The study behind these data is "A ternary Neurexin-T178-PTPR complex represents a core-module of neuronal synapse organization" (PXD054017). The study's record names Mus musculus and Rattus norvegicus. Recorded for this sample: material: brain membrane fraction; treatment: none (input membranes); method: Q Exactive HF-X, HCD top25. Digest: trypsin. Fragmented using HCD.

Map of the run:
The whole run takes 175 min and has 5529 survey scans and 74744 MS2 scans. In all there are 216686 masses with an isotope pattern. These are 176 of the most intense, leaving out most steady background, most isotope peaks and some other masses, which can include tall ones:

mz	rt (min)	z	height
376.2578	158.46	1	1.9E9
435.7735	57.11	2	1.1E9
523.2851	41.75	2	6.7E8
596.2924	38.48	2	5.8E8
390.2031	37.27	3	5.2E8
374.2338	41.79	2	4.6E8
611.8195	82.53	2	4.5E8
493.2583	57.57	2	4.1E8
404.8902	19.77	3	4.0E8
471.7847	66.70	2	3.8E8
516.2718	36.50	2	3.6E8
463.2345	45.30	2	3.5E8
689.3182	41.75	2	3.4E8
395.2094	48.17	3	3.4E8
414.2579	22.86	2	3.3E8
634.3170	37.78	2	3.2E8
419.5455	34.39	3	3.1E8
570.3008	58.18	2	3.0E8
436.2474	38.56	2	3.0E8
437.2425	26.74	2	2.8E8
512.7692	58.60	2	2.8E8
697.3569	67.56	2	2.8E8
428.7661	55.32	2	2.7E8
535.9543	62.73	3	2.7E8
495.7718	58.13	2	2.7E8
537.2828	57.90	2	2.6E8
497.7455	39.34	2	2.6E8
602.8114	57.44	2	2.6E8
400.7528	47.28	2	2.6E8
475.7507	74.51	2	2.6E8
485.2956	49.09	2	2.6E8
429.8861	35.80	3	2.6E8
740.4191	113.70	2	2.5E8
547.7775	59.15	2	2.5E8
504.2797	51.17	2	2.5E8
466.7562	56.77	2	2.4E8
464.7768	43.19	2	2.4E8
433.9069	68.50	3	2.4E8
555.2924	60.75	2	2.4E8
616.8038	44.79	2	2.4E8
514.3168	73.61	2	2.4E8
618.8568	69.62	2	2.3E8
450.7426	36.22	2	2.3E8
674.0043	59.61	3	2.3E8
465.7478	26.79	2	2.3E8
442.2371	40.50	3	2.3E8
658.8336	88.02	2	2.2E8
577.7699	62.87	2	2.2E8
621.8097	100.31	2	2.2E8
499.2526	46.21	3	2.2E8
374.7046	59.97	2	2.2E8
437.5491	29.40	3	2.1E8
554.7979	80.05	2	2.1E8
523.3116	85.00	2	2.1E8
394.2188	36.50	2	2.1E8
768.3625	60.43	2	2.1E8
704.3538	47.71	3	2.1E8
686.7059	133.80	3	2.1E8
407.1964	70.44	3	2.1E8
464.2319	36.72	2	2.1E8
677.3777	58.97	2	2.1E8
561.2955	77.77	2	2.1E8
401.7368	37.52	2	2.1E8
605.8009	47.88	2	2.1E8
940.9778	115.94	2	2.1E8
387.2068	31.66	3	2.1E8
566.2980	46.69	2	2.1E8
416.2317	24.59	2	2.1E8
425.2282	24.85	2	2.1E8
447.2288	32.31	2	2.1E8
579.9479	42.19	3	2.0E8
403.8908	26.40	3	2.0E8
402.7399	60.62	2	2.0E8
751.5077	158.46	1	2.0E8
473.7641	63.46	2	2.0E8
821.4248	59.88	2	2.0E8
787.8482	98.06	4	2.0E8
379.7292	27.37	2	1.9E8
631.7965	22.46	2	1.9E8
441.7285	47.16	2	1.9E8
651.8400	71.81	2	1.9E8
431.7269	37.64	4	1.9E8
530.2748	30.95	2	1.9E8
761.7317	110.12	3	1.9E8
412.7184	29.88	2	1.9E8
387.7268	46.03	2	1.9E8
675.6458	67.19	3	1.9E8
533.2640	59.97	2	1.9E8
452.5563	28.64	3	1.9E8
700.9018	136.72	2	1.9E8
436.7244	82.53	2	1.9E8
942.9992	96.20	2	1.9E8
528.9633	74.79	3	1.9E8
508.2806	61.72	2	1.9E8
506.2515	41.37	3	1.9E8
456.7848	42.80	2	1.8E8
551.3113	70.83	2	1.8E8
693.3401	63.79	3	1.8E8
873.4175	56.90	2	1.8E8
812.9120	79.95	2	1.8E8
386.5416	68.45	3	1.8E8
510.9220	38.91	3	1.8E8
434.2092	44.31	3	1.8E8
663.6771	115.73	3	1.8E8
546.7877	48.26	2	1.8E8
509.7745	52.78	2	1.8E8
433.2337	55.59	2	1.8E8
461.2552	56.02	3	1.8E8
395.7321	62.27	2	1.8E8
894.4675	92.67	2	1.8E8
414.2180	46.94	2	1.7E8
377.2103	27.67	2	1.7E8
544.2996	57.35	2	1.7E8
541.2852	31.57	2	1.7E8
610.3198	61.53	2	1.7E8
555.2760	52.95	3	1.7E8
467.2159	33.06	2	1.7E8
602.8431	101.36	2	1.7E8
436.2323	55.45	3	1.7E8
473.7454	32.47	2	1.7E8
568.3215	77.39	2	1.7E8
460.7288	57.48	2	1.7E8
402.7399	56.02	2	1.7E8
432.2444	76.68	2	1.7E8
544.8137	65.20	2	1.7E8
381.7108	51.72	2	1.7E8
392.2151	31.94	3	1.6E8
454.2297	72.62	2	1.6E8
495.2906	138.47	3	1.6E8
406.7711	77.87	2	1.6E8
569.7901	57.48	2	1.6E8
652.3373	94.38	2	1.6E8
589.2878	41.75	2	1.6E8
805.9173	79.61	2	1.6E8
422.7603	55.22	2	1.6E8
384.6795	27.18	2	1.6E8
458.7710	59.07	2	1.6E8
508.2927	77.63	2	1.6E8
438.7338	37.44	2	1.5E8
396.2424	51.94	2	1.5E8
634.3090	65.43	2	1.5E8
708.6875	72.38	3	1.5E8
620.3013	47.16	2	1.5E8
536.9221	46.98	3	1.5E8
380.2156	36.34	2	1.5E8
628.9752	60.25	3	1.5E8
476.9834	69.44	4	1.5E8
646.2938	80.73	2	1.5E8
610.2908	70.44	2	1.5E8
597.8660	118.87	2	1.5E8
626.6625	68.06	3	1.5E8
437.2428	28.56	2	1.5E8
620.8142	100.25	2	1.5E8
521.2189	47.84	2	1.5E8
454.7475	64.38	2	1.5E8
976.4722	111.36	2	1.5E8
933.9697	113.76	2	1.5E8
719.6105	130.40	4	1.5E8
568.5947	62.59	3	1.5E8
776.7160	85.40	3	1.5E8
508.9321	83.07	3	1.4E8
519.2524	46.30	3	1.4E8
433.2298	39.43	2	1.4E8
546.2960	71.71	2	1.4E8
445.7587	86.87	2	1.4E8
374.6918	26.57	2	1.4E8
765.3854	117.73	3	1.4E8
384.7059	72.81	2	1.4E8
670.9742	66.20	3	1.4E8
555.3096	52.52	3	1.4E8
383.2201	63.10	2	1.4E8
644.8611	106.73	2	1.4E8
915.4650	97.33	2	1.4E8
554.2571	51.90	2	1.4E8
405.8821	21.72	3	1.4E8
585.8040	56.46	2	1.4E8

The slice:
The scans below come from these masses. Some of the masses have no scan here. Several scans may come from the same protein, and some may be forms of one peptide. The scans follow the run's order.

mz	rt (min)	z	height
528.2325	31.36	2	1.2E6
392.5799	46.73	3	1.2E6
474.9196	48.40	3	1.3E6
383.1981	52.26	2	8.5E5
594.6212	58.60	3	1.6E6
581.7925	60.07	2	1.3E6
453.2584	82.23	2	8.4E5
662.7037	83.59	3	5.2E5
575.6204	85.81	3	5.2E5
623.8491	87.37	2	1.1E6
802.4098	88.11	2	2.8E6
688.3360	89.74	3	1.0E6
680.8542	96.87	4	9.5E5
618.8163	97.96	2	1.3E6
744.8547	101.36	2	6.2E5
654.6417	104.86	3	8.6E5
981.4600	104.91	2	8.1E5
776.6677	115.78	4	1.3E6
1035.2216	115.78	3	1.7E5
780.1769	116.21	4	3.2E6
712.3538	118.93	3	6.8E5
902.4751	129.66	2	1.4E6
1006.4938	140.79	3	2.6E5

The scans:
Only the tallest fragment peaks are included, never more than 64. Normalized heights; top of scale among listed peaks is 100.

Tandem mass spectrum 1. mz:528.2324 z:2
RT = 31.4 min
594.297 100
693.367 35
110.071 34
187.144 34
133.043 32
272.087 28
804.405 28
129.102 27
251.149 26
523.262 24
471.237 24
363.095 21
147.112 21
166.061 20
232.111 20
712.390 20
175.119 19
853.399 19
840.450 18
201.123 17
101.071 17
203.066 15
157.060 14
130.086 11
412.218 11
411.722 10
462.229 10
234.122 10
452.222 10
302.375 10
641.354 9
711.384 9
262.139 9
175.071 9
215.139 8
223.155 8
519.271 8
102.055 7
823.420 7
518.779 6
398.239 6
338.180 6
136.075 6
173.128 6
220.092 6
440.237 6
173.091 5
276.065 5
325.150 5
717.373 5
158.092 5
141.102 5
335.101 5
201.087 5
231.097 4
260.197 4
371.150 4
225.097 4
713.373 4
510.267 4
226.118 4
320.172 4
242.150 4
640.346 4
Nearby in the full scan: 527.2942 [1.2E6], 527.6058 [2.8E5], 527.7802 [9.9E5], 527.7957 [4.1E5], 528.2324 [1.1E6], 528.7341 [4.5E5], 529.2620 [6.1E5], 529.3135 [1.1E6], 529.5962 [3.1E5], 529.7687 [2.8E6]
Best match: SDC(+57.02)VAANYR
Confidence in the match: 0.99
Runners-up: none
Fragment matches:
133.043 imm. C(cam)
136.075 imm. Y
158.092 y1-NH3
175.071 a2
175.119 y1
203.066 b2
242.150 internal VAA
320.172 y2-H2O
335.101 a3
338.180 y2
363.095 b3
452.222 y3
523.262 y4
594.297 y5
693.367 y6
853.399 y7

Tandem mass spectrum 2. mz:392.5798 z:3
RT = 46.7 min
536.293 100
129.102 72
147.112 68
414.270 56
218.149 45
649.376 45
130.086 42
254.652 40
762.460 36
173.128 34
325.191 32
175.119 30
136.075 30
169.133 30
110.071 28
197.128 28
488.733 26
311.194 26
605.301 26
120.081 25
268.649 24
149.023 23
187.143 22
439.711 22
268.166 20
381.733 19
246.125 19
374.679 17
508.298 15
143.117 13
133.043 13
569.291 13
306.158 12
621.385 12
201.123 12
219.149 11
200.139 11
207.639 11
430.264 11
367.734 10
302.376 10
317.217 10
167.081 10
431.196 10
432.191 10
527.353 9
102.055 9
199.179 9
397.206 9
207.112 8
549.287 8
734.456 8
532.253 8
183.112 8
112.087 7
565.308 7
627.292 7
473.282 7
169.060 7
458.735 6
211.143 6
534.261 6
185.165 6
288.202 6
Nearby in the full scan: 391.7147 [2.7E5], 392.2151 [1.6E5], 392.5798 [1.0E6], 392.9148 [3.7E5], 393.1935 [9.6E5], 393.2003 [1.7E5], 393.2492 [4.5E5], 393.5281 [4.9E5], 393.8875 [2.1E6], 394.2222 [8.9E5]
Best match: LREHLLPVAK
Confidence in the match: 0.99
Runners-up: none
Fragment matches:
102.055 imm. E
110.071 imm. H
112.087 imm. R-NH3
129.102 y1-H2O
130.086 y1-NH3
147.112 y1
169.133 internal PV-CO
197.128 internal PV
200.139 y2-H2O
201.123 y2-NH3
207.639 y4 2+
211.143 internal LP
218.149 y2
219.149 y2 iso1
268.166 internal PVA
268.649 b4 2+
317.217 y3
325.191 b5 2+
381.733 b6 2+
414.270 y4
430.264 b7 2+
508.298 a4
527.353 y5
536.293 b4
621.385 a5
649.376 b5
734.456 a6
762.460 b6

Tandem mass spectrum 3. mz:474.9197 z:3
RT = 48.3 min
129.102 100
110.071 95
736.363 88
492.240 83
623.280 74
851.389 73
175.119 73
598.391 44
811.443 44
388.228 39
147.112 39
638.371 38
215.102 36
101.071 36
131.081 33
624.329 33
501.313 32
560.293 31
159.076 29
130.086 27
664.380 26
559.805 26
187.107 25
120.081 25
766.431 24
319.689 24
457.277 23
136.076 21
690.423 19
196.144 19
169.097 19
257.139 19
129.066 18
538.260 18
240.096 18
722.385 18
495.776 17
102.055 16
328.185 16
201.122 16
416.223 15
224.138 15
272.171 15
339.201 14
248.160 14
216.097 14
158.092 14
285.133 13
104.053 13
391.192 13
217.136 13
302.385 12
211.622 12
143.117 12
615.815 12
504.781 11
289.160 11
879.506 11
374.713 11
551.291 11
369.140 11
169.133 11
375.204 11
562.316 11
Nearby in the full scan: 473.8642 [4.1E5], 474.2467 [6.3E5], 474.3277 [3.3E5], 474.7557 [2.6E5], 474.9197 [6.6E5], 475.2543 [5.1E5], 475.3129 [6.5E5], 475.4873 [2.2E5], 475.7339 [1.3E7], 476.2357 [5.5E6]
Best match: ASQQEIQHIVNR
Confidence in the match: 0.98
Runners-up: none
Fragment matches:
101.071 imm. Q
102.055 imm. E
110.071 imm. H
131.081 a2
158.092 y1-NH3
159.076 b2
175.119 y1
289.160 y2
319.689 y5 2+
375.204 y6-NH3 2+
388.228 y3
495.776 y8-H2O 2+
501.313 y4
504.781 y8 2+
559.805 y9-H2O 2+
560.293 y9-NH3 2+
615.815 b11-H2O 2+
624.329 y10-NH3 2+
638.371 y5
766.431 y6
879.506 y7
Probably co-isolated: VDLMTSER/2 at m/z 475.73, with b2 215.102, b3 328.185, y3 391.192, y4 492.240, y5 623.280, y6 736.363, y7 851.389

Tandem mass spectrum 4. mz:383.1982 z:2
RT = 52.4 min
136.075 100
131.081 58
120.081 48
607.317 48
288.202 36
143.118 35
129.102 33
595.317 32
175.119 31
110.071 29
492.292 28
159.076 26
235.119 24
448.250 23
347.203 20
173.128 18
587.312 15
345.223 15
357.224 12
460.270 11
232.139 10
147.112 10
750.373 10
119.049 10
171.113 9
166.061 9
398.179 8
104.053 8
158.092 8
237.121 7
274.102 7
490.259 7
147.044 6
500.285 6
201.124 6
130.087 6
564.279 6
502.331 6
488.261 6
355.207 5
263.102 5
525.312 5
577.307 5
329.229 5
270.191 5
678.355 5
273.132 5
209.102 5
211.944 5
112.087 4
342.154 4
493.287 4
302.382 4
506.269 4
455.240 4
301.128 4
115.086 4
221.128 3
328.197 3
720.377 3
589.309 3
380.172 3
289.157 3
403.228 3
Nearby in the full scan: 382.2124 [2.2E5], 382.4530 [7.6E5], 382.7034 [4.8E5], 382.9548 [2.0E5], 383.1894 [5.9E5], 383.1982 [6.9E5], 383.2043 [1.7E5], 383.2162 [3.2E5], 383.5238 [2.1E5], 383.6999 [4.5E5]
Best match: SADFLGR
Confidence in the match: 0.99
Runners-up: none
Fragment matches:
112.087 imm. R-NH3
120.081 imm. F
131.081 a2
158.092 y1-NH3
159.076 b2
175.119 y1
232.139 y2
274.102 b3
328.197 y3-NH3
345.223 y3
492.292 y4
493.287 y4 iso1
589.309 y5-H2O
607.317 y5
678.355 y6

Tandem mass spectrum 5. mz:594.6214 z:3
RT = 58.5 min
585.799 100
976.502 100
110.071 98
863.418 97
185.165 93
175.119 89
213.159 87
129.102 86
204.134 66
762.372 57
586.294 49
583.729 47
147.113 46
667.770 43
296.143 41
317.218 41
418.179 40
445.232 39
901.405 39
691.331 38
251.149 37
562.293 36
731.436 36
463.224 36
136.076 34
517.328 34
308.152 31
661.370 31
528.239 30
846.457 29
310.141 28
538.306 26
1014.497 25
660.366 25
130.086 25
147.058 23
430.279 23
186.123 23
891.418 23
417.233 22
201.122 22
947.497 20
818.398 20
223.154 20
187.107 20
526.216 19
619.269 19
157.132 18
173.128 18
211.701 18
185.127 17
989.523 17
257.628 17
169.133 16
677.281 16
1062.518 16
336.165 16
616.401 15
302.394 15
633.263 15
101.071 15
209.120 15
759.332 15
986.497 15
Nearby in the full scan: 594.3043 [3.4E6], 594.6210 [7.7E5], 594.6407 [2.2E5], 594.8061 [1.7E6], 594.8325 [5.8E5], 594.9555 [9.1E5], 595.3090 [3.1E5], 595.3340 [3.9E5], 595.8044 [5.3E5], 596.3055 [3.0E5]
Best match: HLGHC(+71.04)TDTDDVSLLGK
Confidence in the match: 0.90
Runners-up: none
Fragment matches:
110.071 imm. H
129.102 y1-H2O
130.086 y1-NH3
147.113 y1
186.123 y2-H2O
187.107 y2-NH3
204.134 y2
223.154 a2
251.149 b2
310.141 b5 2+
317.218 y3
417.233 a4
418.179 b7 2+
445.232 b4
517.328 y5
526.216 b9 2+
583.729 b10 2+
616.401 y6
619.269 b5
633.263 b11 2+
667.770 b12-H2O 2+
731.436 y7
846.457 y8
891.418 parent 2+
947.497 y9
1062.518 y10

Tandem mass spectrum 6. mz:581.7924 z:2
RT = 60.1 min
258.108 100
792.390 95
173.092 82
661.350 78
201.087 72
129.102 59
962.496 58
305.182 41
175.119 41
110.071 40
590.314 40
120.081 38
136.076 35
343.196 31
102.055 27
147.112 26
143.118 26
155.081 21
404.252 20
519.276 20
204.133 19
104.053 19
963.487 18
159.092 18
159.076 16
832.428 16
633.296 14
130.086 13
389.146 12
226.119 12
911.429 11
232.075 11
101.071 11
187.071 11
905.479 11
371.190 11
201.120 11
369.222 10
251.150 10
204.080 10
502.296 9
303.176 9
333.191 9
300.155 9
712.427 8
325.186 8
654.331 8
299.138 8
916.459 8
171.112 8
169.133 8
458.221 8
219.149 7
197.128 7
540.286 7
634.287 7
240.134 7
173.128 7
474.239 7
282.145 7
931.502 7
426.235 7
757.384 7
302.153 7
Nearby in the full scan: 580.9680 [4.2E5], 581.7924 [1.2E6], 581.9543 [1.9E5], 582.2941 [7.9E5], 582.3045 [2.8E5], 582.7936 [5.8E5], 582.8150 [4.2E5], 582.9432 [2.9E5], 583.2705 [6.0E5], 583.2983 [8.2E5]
Best match: AEGLMAADVTGK
Confidence in the match: 0.99
Runners-up: none
Fragment matches:
102.055 imm. E
104.053 imm. M
129.102 y1-H2O
130.086 y1-NH3
143.118 internal GL-CO
147.112 y1
159.076 internal TG
171.112 internal GL
173.092 a2
173.128 internal VT-CO
187.071 internal EG
201.087 b2
201.120 internal VT
204.133 y2
258.108 b3
282.145 internal EGL-H2O
300.155 internal EGL
302.153 internal GLM
305.182 y3
343.196 a4
371.190 b4
389.146 internal MAAD
404.252 y4
519.276 y5
590.314 y6
661.350 y7
792.390 y8
905.479 y9
962.496 y10
963.487 y10 iso1

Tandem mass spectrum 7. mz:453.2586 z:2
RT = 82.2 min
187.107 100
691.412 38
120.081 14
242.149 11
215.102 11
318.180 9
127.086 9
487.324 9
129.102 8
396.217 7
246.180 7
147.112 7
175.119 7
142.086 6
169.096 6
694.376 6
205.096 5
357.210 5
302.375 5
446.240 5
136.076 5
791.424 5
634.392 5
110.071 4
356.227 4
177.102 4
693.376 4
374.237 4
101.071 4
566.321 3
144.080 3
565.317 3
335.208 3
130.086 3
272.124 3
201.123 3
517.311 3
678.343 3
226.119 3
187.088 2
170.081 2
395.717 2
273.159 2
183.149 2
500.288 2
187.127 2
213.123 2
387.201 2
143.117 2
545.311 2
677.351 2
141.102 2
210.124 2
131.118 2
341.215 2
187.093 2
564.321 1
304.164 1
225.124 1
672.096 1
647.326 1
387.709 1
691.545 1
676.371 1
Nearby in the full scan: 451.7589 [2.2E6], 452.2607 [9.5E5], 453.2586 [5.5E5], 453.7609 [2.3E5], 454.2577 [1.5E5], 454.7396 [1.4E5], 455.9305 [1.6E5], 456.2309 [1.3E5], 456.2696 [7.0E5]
Best match: DVGFLQVK
Confidence in the match: 0.99
Runners-up: none
Fragment matches:
101.071 imm. Q
120.081 imm. F
129.102 y1-H2O
130.086 y1-NH3
147.112 y1
177.102 internal GF-CO
187.107 a2
205.096 internal GF
215.102 b2
242.149 internal LQ
246.180 y2
272.124 b3
304.164 internal VGF
318.180 internal GFL
341.215 internal LQV
356.227 y3-H2O
357.210 y3-NH3
374.237 y3
446.240 internal GFLQ
487.324 y4
634.392 y5
691.412 y6

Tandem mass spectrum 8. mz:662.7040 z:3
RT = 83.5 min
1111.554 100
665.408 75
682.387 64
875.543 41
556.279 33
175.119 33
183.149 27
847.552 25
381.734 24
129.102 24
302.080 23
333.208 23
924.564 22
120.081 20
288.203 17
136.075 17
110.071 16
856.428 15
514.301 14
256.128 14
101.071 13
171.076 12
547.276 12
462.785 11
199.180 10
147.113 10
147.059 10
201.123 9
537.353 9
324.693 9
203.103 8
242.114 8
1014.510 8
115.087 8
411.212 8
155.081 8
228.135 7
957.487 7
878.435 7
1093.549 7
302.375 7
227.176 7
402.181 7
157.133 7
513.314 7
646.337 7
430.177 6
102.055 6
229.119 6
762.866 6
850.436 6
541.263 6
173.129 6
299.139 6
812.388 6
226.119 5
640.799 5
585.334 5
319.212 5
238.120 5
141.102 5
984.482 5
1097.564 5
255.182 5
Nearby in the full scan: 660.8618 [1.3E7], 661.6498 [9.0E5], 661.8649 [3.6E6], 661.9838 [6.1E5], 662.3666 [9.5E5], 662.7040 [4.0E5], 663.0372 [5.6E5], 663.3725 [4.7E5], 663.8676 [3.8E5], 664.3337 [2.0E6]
Best match: LRGPLQPLPGTC(+71.04)PAPEIR
Confidence in the match: 0.90
Runners-up: none
Fragment matches:
101.071 imm. Q
102.055 imm. E
155.081 internal GP
175.119 y1
226.119 internal QP
238.120 internal PGT-H2O
256.128 internal PGT
288.203 y2
324.693 b6-NH3 2+
333.208 b6 2+
381.734 b7 2+
430.177 internal PGTC(+71.04)
514.301 y4
537.353 b5
547.276 y10-H2O 2+
556.279 y10 2+
585.334 y5
665.408 b6
682.387 y6
847.552 a8
850.436 y16-NH3 2+
856.428 y7
875.543 b8
957.487 y8
1014.510 y9
1093.549 y10-H2O
1111.554 y10

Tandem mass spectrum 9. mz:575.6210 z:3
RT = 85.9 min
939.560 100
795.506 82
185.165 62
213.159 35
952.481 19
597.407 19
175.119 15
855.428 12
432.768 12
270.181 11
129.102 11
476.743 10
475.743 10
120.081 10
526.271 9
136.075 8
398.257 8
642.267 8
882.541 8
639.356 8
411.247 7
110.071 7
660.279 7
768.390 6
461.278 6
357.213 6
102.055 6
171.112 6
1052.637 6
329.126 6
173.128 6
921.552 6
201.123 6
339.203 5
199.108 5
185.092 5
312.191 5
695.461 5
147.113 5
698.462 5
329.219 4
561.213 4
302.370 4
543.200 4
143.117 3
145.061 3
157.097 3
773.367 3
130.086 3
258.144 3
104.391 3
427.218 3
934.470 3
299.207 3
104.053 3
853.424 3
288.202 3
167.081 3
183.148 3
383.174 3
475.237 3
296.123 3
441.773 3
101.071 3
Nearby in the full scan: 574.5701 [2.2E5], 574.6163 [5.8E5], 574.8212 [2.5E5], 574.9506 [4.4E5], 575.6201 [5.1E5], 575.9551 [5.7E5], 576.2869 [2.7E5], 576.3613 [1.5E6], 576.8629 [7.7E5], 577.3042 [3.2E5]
Best match: C(+57.02)PAMTVLPSEIDVHR
Confidence in the match: 0.99
Runners-up: none
Fragment matches:
102.055 imm. E
104.053 imm. M
110.071 imm. H
175.119 y1
329.126 b3
411.247 y3
427.218 internal LPSE
476.743 y8 2+
526.271 y4
543.200 b5-H2O
561.213 b5
639.356 y5
642.267 b6-H2O
660.279 b6
768.390 y6
773.367 b7
855.428 y7
934.470 y8-H2O
952.481 y8

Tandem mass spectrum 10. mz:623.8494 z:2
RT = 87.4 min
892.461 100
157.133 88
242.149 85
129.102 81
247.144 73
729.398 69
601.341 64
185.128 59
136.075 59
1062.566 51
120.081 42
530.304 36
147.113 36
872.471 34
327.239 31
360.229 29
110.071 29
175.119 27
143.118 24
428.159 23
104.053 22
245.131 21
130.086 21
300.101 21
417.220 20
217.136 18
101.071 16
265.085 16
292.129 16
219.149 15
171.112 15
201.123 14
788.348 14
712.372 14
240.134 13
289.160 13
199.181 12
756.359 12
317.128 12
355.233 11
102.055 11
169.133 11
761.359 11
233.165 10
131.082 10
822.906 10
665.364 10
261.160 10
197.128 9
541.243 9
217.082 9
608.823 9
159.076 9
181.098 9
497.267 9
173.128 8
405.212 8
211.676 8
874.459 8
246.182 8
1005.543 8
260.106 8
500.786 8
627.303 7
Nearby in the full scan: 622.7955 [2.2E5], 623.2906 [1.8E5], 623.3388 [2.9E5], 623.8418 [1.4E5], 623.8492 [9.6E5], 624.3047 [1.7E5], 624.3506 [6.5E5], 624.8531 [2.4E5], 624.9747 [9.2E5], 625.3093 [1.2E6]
Best match: ALGLYQALQNR
Confidence in the match: 0.99
Runners-up: none
Fragment matches:
101.071 imm. Q
136.075 imm. Y
143.118 internal LG-CO
157.133 a2
171.112 internal LG
175.119 y1
185.128 b2
242.149 b3
289.160 y2
292.129 internal YQ
327.239 a4
355.233 b4
405.212 internal LYQ
417.220 y3
530.304 y4
601.341 y5
712.372 y6-NH3
729.398 y6
892.461 y7
1005.543 y8
1062.566 y9

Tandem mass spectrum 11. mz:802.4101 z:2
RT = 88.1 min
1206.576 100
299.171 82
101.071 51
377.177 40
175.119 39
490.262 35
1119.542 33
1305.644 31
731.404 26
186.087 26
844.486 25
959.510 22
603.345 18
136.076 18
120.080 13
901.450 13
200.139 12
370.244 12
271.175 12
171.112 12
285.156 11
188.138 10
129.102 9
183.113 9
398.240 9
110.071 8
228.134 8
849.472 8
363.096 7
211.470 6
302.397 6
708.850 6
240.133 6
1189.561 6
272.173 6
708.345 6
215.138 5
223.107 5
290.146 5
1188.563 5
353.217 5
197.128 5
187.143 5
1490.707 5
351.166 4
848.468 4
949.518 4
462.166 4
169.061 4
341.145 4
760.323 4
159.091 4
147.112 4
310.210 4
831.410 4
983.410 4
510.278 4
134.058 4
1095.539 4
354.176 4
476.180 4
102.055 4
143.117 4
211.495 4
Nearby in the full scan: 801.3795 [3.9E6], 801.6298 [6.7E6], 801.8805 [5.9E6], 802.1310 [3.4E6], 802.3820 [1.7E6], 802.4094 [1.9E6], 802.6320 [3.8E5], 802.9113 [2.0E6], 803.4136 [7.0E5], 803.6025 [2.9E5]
Best match: IGQVSC(+57.02)DIQIISDR
Confidence in the match: 0.99
Runners-up: none
Fragment matches:
101.071 imm. Q
143.117 a2
171.112 b2
175.119 y1
186.087 internal GQ
200.139 internal QV-CO
228.134 internal QV
271.175 a3
285.156 internal GQV
290.146 y2
299.171 b3
363.096 internal SC(+57.02)D
370.244 a4
377.177 y3
398.240 b4
462.166 internal VSC(+57.02)D
476.180 internal SC(+57.02)DI
490.262 y4
603.345 y5
708.345 y12-H2O 2+
708.850 y12-H2O 2+ iso1
731.404 y6
760.323 b7
844.486 y7
959.510 y8
1119.542 y9
1188.563 y10-H2O
1189.561 y10-H2O iso1
1206.576 y10
1305.644 y11

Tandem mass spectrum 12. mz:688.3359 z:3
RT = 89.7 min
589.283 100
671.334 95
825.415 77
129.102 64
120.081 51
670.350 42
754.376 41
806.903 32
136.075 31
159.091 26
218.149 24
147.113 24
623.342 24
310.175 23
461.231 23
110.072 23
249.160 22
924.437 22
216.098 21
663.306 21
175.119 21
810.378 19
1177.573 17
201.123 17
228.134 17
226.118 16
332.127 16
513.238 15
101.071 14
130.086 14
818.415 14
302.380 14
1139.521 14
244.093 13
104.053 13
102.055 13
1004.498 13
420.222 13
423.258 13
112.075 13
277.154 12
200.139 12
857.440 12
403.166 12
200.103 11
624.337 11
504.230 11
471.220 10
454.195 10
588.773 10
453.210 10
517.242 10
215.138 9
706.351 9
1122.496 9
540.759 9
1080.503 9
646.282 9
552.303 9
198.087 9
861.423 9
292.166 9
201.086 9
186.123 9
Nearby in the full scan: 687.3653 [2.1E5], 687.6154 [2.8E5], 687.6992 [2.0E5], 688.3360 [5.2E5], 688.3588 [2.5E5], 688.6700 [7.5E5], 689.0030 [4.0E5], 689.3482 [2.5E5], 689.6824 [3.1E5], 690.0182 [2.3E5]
Best match: KYQNEFNTNVAMAEIYK
Confidence in the match: 0.99
Runners-up: none
Fragment matches:
101.071 imm. Q
102.055 imm. E
104.053 imm. M
120.081 imm. F
129.102 y1-H2O
130.086 y1-NH3
136.075 imm. Y
147.113 y1
292.166 b2
310.175 y2
332.127 internal MAE
403.166 internal AMAE
420.222 b3
423.258 y3
454.195 b7-NH3 2+
504.230 b8-H2O 2+
513.238 b8 2+
517.242 b4-NH3
552.303 y4
623.342 y5
624.337 y5 iso1
646.282 b5-NH3
663.306 b5
754.376 y6
810.378 b6
825.415 y7
924.437 b7
1122.496 b9-NH3
1139.521 b9

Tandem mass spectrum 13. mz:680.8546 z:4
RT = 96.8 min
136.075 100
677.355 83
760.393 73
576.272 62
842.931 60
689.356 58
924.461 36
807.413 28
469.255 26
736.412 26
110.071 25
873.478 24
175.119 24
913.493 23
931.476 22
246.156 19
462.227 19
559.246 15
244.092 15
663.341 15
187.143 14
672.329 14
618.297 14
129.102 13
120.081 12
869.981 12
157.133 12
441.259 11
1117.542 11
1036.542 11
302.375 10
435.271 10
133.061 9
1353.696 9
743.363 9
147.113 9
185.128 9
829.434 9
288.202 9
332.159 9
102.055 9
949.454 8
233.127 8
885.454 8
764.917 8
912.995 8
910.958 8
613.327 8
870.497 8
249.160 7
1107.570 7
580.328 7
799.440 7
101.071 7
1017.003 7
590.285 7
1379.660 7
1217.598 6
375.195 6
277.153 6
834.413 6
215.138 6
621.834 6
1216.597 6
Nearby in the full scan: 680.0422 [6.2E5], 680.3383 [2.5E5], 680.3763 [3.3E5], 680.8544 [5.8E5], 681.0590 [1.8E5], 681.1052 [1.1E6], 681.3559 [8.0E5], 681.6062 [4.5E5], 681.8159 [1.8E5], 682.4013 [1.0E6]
Best match: AFLHPAVPPHSAQPYAYLALNSEAR
Confidence in the match: 0.99
Runners-up: none
Fragment matches:
101.071 imm. Q
102.055 imm. E
110.071 imm. H
120.081 imm. F
136.075 imm. Y
157.133 internal LA-CO
175.119 y1
185.128 internal LA
246.156 y2
249.160 internal YL-CO
277.153 internal YL
332.159 internal PYA
375.195 y3
441.259 a4
462.227 y4
469.255 b4
559.246 y5-NH3
576.272 y5
613.327 b12 2+
618.297 internal PPHSAQ
672.329 y6-NH3
677.355 b13 2+
689.356 y6
736.412 b7
743.363 y7-NH3
760.393 y7
807.413 b15 2+
834.413 b16-NH3 2+
842.931 b16 2+
873.478 y8
924.461 b17 2+
1036.542 y9
1107.570 y10
1353.696 b13

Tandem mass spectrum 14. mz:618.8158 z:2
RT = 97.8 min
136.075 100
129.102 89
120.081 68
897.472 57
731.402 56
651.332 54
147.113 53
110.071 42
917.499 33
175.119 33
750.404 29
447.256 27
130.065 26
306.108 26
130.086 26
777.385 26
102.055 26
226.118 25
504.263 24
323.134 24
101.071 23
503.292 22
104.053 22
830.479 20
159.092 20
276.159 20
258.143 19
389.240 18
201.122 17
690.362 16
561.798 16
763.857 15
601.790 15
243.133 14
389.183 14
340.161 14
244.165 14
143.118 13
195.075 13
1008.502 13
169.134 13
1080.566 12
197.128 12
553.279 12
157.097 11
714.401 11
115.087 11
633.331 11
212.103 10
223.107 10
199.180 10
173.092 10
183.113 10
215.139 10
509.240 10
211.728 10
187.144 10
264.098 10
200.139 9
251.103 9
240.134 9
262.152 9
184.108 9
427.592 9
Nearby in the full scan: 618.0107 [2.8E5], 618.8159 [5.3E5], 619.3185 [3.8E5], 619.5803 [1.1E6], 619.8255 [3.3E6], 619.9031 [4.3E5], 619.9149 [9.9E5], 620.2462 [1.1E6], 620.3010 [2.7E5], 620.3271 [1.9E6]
Best match: NPQFVFDIEK
Confidence in the match: 0.99
Runners-up: none
Fragment matches:
101.071 imm. Q
102.055 imm. E
120.081 imm. F
129.102 y1-H2O
130.086 y1-NH3
147.113 y1
184.108 a2
195.075 b2-NH3
212.103 b2
258.143 y2-H2O
276.159 y2
323.134 b3-NH3
340.161 b3
389.240 y3
504.263 y4
509.240 internal FVFD
553.279 y9-NH3 2+
561.798 y9 2+
633.331 y5-H2O
651.332 y5
750.404 y6
897.472 y7
1008.502 y8-NH3

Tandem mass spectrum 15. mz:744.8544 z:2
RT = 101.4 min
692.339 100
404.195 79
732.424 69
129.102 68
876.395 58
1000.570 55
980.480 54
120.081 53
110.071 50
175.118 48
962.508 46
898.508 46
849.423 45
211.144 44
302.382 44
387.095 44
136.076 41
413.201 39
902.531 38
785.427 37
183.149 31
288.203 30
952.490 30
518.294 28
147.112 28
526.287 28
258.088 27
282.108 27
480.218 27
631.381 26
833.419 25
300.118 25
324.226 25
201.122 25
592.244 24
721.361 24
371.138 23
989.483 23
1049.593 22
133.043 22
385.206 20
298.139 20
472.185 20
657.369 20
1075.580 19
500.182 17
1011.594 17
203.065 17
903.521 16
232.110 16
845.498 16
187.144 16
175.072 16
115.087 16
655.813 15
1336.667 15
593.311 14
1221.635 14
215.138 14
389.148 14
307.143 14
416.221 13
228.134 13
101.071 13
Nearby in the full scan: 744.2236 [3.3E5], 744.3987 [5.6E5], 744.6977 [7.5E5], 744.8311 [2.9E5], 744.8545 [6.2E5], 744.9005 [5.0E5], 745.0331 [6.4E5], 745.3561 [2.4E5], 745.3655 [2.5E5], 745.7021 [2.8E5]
Best match: unidentified
Seems to contain ions of: DSPLLLQQISAM(+15.99)R/2 at m/z 744.40, with y1 175.118, b2 203.065, b3 300.118, b4 413.201, y4 480.218, b5 526.287, y5 593.311, y6 721.361, y7 849.423, y8 962.508, y9 1075.580

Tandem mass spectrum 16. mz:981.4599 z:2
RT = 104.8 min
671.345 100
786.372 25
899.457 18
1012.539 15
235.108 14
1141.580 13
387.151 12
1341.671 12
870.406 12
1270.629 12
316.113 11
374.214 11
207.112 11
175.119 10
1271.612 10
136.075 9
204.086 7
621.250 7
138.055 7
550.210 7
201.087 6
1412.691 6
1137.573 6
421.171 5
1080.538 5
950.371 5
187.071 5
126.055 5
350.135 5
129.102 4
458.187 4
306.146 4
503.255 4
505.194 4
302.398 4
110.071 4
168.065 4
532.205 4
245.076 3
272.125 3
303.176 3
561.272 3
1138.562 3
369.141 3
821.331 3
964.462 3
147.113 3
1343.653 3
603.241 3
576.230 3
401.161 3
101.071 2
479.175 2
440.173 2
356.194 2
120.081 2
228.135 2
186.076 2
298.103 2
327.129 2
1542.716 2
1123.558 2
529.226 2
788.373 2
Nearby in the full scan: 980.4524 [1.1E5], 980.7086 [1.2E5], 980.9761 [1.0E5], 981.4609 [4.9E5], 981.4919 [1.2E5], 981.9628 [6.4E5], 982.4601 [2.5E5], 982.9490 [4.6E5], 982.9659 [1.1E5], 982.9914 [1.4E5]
Best match: AYADEAAEELLDPAEAQR
Confidence in the match: 0.99
Runners-up: none
Fragment matches:
101.071 imm. Q
136.075 imm. Y
175.119 y1
187.071 internal AD
201.087 internal EA
207.112 a2
235.108 b2
245.076 internal DE
272.125 internal EAA
298.103 internal ADE-H2O
303.176 y2
306.146 b3
316.113 internal ADE
350.135 internal YAD
374.214 y3
387.151 internal ADEA
401.161 internal EAAE
421.171 b4
479.175 internal YADE
503.255 y4
532.205 b5-H2O
550.210 b5
603.241 b6-H2O
621.250 b6
671.345 y6
786.372 y7
821.331 b8
899.457 y8
950.371 b9
1012.539 y9
1123.558 y10-H2O
1141.580 y10
1270.629 y11
1271.612 y11 iso1
1341.671 y12
1412.691 y13

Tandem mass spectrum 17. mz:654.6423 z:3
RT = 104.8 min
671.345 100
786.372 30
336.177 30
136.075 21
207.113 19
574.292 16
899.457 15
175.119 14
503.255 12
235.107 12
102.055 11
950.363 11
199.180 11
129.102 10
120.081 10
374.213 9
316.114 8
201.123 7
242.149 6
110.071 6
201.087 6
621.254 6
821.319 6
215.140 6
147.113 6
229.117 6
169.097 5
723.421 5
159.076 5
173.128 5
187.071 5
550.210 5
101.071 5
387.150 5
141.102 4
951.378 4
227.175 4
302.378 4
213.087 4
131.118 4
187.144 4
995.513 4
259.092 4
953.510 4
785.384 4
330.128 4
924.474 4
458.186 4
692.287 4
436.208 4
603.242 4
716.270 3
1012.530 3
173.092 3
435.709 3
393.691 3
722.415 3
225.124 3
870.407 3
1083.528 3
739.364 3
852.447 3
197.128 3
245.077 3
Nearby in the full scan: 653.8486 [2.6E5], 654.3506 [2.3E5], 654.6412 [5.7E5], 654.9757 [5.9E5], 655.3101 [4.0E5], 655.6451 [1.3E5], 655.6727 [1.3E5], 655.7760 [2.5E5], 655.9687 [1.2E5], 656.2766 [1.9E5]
The same neutral mass as scan 16, at another charge and at about the same time. The peaks in common include scan 16's b9, y1, y3, y4, y6, y7, y8 and y9.
Best match: AYADEAAEELLDPAEAQR
Confidence in the match: 0.99
Runners-up: none
Fragment matches:
101.071 imm. Q
102.055 imm. E
136.075 imm. Y
141.102 internal PA-CO
159.076 internal AD-CO
169.097 internal PA
173.092 internal EA-CO
175.119 y1
187.071 internal AD
199.180 internal LL-CO
201.087 internal EA
201.123 internal LD-CO
207.113 a2
213.087 internal DP
227.175 internal LL
229.117 internal LD
235.107 b2
245.077 internal DE
259.092 internal EE
316.114 internal ADE
330.128 internal AEE
336.177 y6 2+
374.213 y3
387.150 internal ADEA
393.691 y7 2+
503.255 y4
550.210 b5
574.292 y5
603.242 b6-H2O
621.254 b6
671.345 y6
692.287 b7
786.372 y7
821.319 b8
899.457 y8
950.363 b9
951.378 b9 iso1
995.513 y9-NH3
1012.530 y9

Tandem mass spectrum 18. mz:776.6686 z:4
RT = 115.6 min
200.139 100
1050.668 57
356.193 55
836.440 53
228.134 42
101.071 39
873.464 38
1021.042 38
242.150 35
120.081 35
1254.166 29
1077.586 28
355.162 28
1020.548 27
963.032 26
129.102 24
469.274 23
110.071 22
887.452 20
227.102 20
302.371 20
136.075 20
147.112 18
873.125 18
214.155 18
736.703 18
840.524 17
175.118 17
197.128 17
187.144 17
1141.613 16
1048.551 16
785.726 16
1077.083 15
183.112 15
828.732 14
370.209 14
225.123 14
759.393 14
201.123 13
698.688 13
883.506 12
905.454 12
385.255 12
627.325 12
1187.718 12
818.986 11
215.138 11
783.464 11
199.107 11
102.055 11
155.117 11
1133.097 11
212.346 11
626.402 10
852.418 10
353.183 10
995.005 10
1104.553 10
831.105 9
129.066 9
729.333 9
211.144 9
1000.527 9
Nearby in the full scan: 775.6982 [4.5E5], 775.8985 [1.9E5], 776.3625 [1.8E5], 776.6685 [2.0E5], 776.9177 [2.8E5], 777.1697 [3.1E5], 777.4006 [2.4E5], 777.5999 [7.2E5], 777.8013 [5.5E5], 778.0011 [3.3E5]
Best match: NIQLQPEQLDC(+57.02)GAAHLQHPLTILQPLR
Confidence in the match: 0.99
Runners-up: none
Fragment matches:
101.071 imm. Q
102.055 imm. E
110.071 imm. H
129.066 internal GA
175.118 y1
187.144 internal LT-CO
197.128 internal LT-H2O
199.107 internal PE-CO
200.139 a2
211.144 internal PL
214.155 internal IQ-CO
215.138 internal LT
227.102 internal PE
228.134 b2
242.150 internal IQ
355.162 internal QPE
356.193 b3
370.209 internal QLQ
385.255 y3
469.274 b4
626.402 y5
783.464 y13 2+
818.986 y14 2+
836.440 y22 3+
840.524 y7
963.032 y17 2+
1020.548 y18 2+
1021.042 y18 2+ iso1
1050.668 y9
1077.083 y19 2+
1077.586 y19 2+ iso1
1187.718 y10
1254.166 y22 2+

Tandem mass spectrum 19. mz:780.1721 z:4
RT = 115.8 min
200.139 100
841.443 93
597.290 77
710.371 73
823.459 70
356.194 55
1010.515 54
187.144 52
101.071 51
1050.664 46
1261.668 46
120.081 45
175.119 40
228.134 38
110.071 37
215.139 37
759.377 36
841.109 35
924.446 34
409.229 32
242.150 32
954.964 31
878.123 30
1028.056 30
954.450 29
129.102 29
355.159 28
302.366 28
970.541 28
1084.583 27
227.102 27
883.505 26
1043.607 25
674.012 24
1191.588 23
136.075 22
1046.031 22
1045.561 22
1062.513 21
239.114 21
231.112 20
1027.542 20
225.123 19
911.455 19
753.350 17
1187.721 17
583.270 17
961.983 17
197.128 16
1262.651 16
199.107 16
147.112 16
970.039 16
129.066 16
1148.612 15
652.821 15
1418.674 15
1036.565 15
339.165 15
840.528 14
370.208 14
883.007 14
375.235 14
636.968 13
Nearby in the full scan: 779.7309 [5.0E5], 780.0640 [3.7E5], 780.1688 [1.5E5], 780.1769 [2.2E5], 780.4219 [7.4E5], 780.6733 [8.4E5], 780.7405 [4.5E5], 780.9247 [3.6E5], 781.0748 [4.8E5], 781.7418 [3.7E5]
Best match: unidentified

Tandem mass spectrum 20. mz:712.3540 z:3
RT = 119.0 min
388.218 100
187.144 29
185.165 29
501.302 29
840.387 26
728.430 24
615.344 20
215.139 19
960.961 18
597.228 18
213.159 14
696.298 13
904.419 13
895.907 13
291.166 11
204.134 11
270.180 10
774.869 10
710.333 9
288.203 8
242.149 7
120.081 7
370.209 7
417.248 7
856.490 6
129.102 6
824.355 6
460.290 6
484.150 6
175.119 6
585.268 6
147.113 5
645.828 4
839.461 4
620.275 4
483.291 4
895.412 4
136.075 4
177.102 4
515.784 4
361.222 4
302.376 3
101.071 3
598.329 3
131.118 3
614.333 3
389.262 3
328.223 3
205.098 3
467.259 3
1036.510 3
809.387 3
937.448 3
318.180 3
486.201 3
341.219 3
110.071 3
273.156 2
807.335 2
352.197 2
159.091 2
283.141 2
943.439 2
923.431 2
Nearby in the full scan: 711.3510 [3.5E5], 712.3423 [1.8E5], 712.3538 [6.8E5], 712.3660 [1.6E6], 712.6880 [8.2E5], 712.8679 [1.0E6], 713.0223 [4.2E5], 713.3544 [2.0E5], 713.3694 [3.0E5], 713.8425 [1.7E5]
Best match: TLLQMEEMESQIREEIR
Confidence in the match: 0.99
Runners-up: none
Fragment matches:
101.071 imm. Q
175.119 y1
187.144 a2
215.139 b2
288.203 y2
328.223 b3
417.248 y3
515.784 y8 2+
645.828 y10 2+
774.869 y12 2+
840.387 y13 2+
895.412 y14-H2O 2+
895.907 y14-NH3 2+
904.419 y14 2+
960.961 y15 2+

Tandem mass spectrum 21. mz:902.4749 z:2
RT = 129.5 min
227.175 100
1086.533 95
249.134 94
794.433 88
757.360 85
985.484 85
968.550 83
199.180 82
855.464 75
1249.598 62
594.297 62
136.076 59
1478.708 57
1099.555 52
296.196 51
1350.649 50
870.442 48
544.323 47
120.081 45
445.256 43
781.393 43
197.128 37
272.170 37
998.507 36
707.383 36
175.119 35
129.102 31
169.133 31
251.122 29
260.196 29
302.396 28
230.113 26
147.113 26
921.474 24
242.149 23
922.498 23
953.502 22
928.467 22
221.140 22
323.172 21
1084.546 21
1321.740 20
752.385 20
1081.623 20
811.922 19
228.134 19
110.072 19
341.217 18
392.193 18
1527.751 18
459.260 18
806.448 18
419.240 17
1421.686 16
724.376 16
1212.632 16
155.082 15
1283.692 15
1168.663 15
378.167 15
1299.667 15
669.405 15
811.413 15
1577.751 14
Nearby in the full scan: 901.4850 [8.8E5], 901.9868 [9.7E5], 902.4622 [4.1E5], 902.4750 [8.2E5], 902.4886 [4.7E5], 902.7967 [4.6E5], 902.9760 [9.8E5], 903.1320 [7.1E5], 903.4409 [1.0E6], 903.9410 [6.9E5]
Best match: LLVGATYTGFGSAFFPR
Confidence in the match: 0.99
Runners-up: none
Fragment matches:
120.081 imm. F
136.076 imm. Y
175.119 y1
199.180 a2
227.175 b2
228.134 internal VGA
230.113 internal GAT
272.170 y2
341.217 internal LVGA
392.193 internal FFP
419.240 y3
724.376 y6
781.393 y7
928.467 y8
985.484 y9
1086.533 y10
1249.598 y11
1350.649 y12
1421.686 y13
1478.708 y14
1577.751 y15
Probably co-isolated: MFDEDSILGELNGPLR/2 at m/z 903.44, with y6 669.405, y8 855.464, y9 968.550, y10 1081.623, y11 1168.663, y12 1283.692, y14 1527.751

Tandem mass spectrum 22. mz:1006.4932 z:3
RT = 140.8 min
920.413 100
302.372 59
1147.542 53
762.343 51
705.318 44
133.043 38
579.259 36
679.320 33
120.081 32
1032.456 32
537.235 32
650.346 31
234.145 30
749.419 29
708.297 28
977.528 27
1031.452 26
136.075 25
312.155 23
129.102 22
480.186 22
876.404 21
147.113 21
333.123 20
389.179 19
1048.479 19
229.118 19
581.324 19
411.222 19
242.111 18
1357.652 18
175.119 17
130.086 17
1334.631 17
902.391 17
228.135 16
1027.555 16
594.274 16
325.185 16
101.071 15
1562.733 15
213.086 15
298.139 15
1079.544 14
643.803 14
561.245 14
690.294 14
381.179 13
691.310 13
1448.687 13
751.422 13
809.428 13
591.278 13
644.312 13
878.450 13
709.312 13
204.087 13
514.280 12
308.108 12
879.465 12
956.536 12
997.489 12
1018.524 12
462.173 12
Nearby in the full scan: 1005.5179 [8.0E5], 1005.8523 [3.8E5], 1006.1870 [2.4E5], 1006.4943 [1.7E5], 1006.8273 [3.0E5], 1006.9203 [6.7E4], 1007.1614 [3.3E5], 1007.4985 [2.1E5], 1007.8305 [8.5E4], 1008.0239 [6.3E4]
Best match: TAC(+57.02)FVEPAPDVVAVLDSVVQGTGPAC(+71.04)ESK
Confidence in the match: 0.70
Runners-up: none
Fragment matches:
101.071 imm. Q
120.081 imm. F
129.102 y1-H2O
130.086 y1-NH3
133.043 imm. C(cam)
147.113 y1
213.086 internal PD
228.135 internal VQ
229.118 internal VE
234.145 y2
298.139 internal EPA
308.108 internal C(+57.02)F
312.155 internal PDV
333.123 b3
381.179 internal PAPD
411.222 internal PDVV
462.173 b4-H2O
480.186 b4
537.235 y4
561.245 b5-H2O
579.259 b5
581.324 internal PDVVAV
690.294 b6-H2O
705.318 y6
708.297 b6
709.312 b6 iso1
762.343 y7
876.404 b8
902.391 y9-H2O
920.413 y9
1031.452 y10-NH3
1032.456 y10-NH3 iso1
1048.479 y10
1147.542 y11
1357.652 b13
1448.687 y14

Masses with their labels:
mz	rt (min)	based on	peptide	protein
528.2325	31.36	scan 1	SDC(+57.02)VAANYR	Cacna1i
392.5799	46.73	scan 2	LREHLLPVAK	Mctp1
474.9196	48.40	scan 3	ASQQEIQHIVNR	Cnot1
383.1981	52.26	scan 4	SADFLGR	Mctp1
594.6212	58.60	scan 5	HLGHC(+71.04)TDTDDVSLLGK	Tmeff1
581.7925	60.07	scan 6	AEGLMAADVTGK	Mctp1
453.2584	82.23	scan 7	DVGFLQVK	Mctp1
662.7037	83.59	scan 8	LRGPLQPLPGTC(+71.04)PAPEIR	Plxnd1
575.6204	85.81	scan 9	C(+57.02)PAMTVLPSEIDVHR	Plxnd1
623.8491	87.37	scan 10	ALGLYQALQNR	Cacna1i
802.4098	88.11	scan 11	IGQVSC(+57.02)DIQIISDR	Plxnd1
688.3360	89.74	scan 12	KYQNEFNTNVAMAEIYK	Plxnd1
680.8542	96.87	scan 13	AFLHPAVPPHSAQPYAYLALNSEAR	Plxnd1
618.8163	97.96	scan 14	NPQFVFDIEK	Plxnd1
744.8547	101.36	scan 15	unlabelled	-
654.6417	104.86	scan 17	AYADEAAEELLDPAEAQR	Plxnd1
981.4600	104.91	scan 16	AYADEAAEELLDPAEAQR	Plxnd1
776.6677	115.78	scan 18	NIQLQPEQLDC(+57.02)GAAHLQHPLTILQPLR	Plxnd1
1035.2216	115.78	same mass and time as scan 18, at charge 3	NIQLQPEQLDC(+57.02)GAAHLQHPLTILQPLR	Plxnd1
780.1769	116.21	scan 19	unlabelled	-
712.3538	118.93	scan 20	TLLQMEEMESQIREEIR	Plxnd1
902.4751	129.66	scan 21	LLVGATYTGFGSAFFPR	Plxnd1
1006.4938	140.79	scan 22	TAC(+57.02)FVEPAPDVVAVLDSVVQGTGPAC(+71.04)ESK (uncertain)	Plxnd1, if the peptide is right

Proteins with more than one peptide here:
- Scans 1 and 10: 2 peptides of Voltage-dependent T-type calcium channel subunit alpha (Cacna1i, E9Q7P2). These scans cover residues 451-461 and 1306-1314 of its 2199 residues.
- Scans 2, 4, 6 and 7: 4 peptides of Multiple C2 and transmembrane domain-containing protein 1 (Mctp1, E9PV86). These scans cover residues 124-133, 576-583, 587-598 and 652-658 of its 951 residues.
- Scans 8, 9, 11, 12, 13, 14, 16, 17, 18, 20 and 21: 10 peptides of Plexin-D1 (Plxnd1, Q3UH93). These scans cover residues 209-225, 284-308, 437-463, 602-616, 879-896, 1147-1164, 1217-1230, 1307-1323, 1778-1787 and 1863-1879 of its 1925 residues. Scan 22 may belong here too.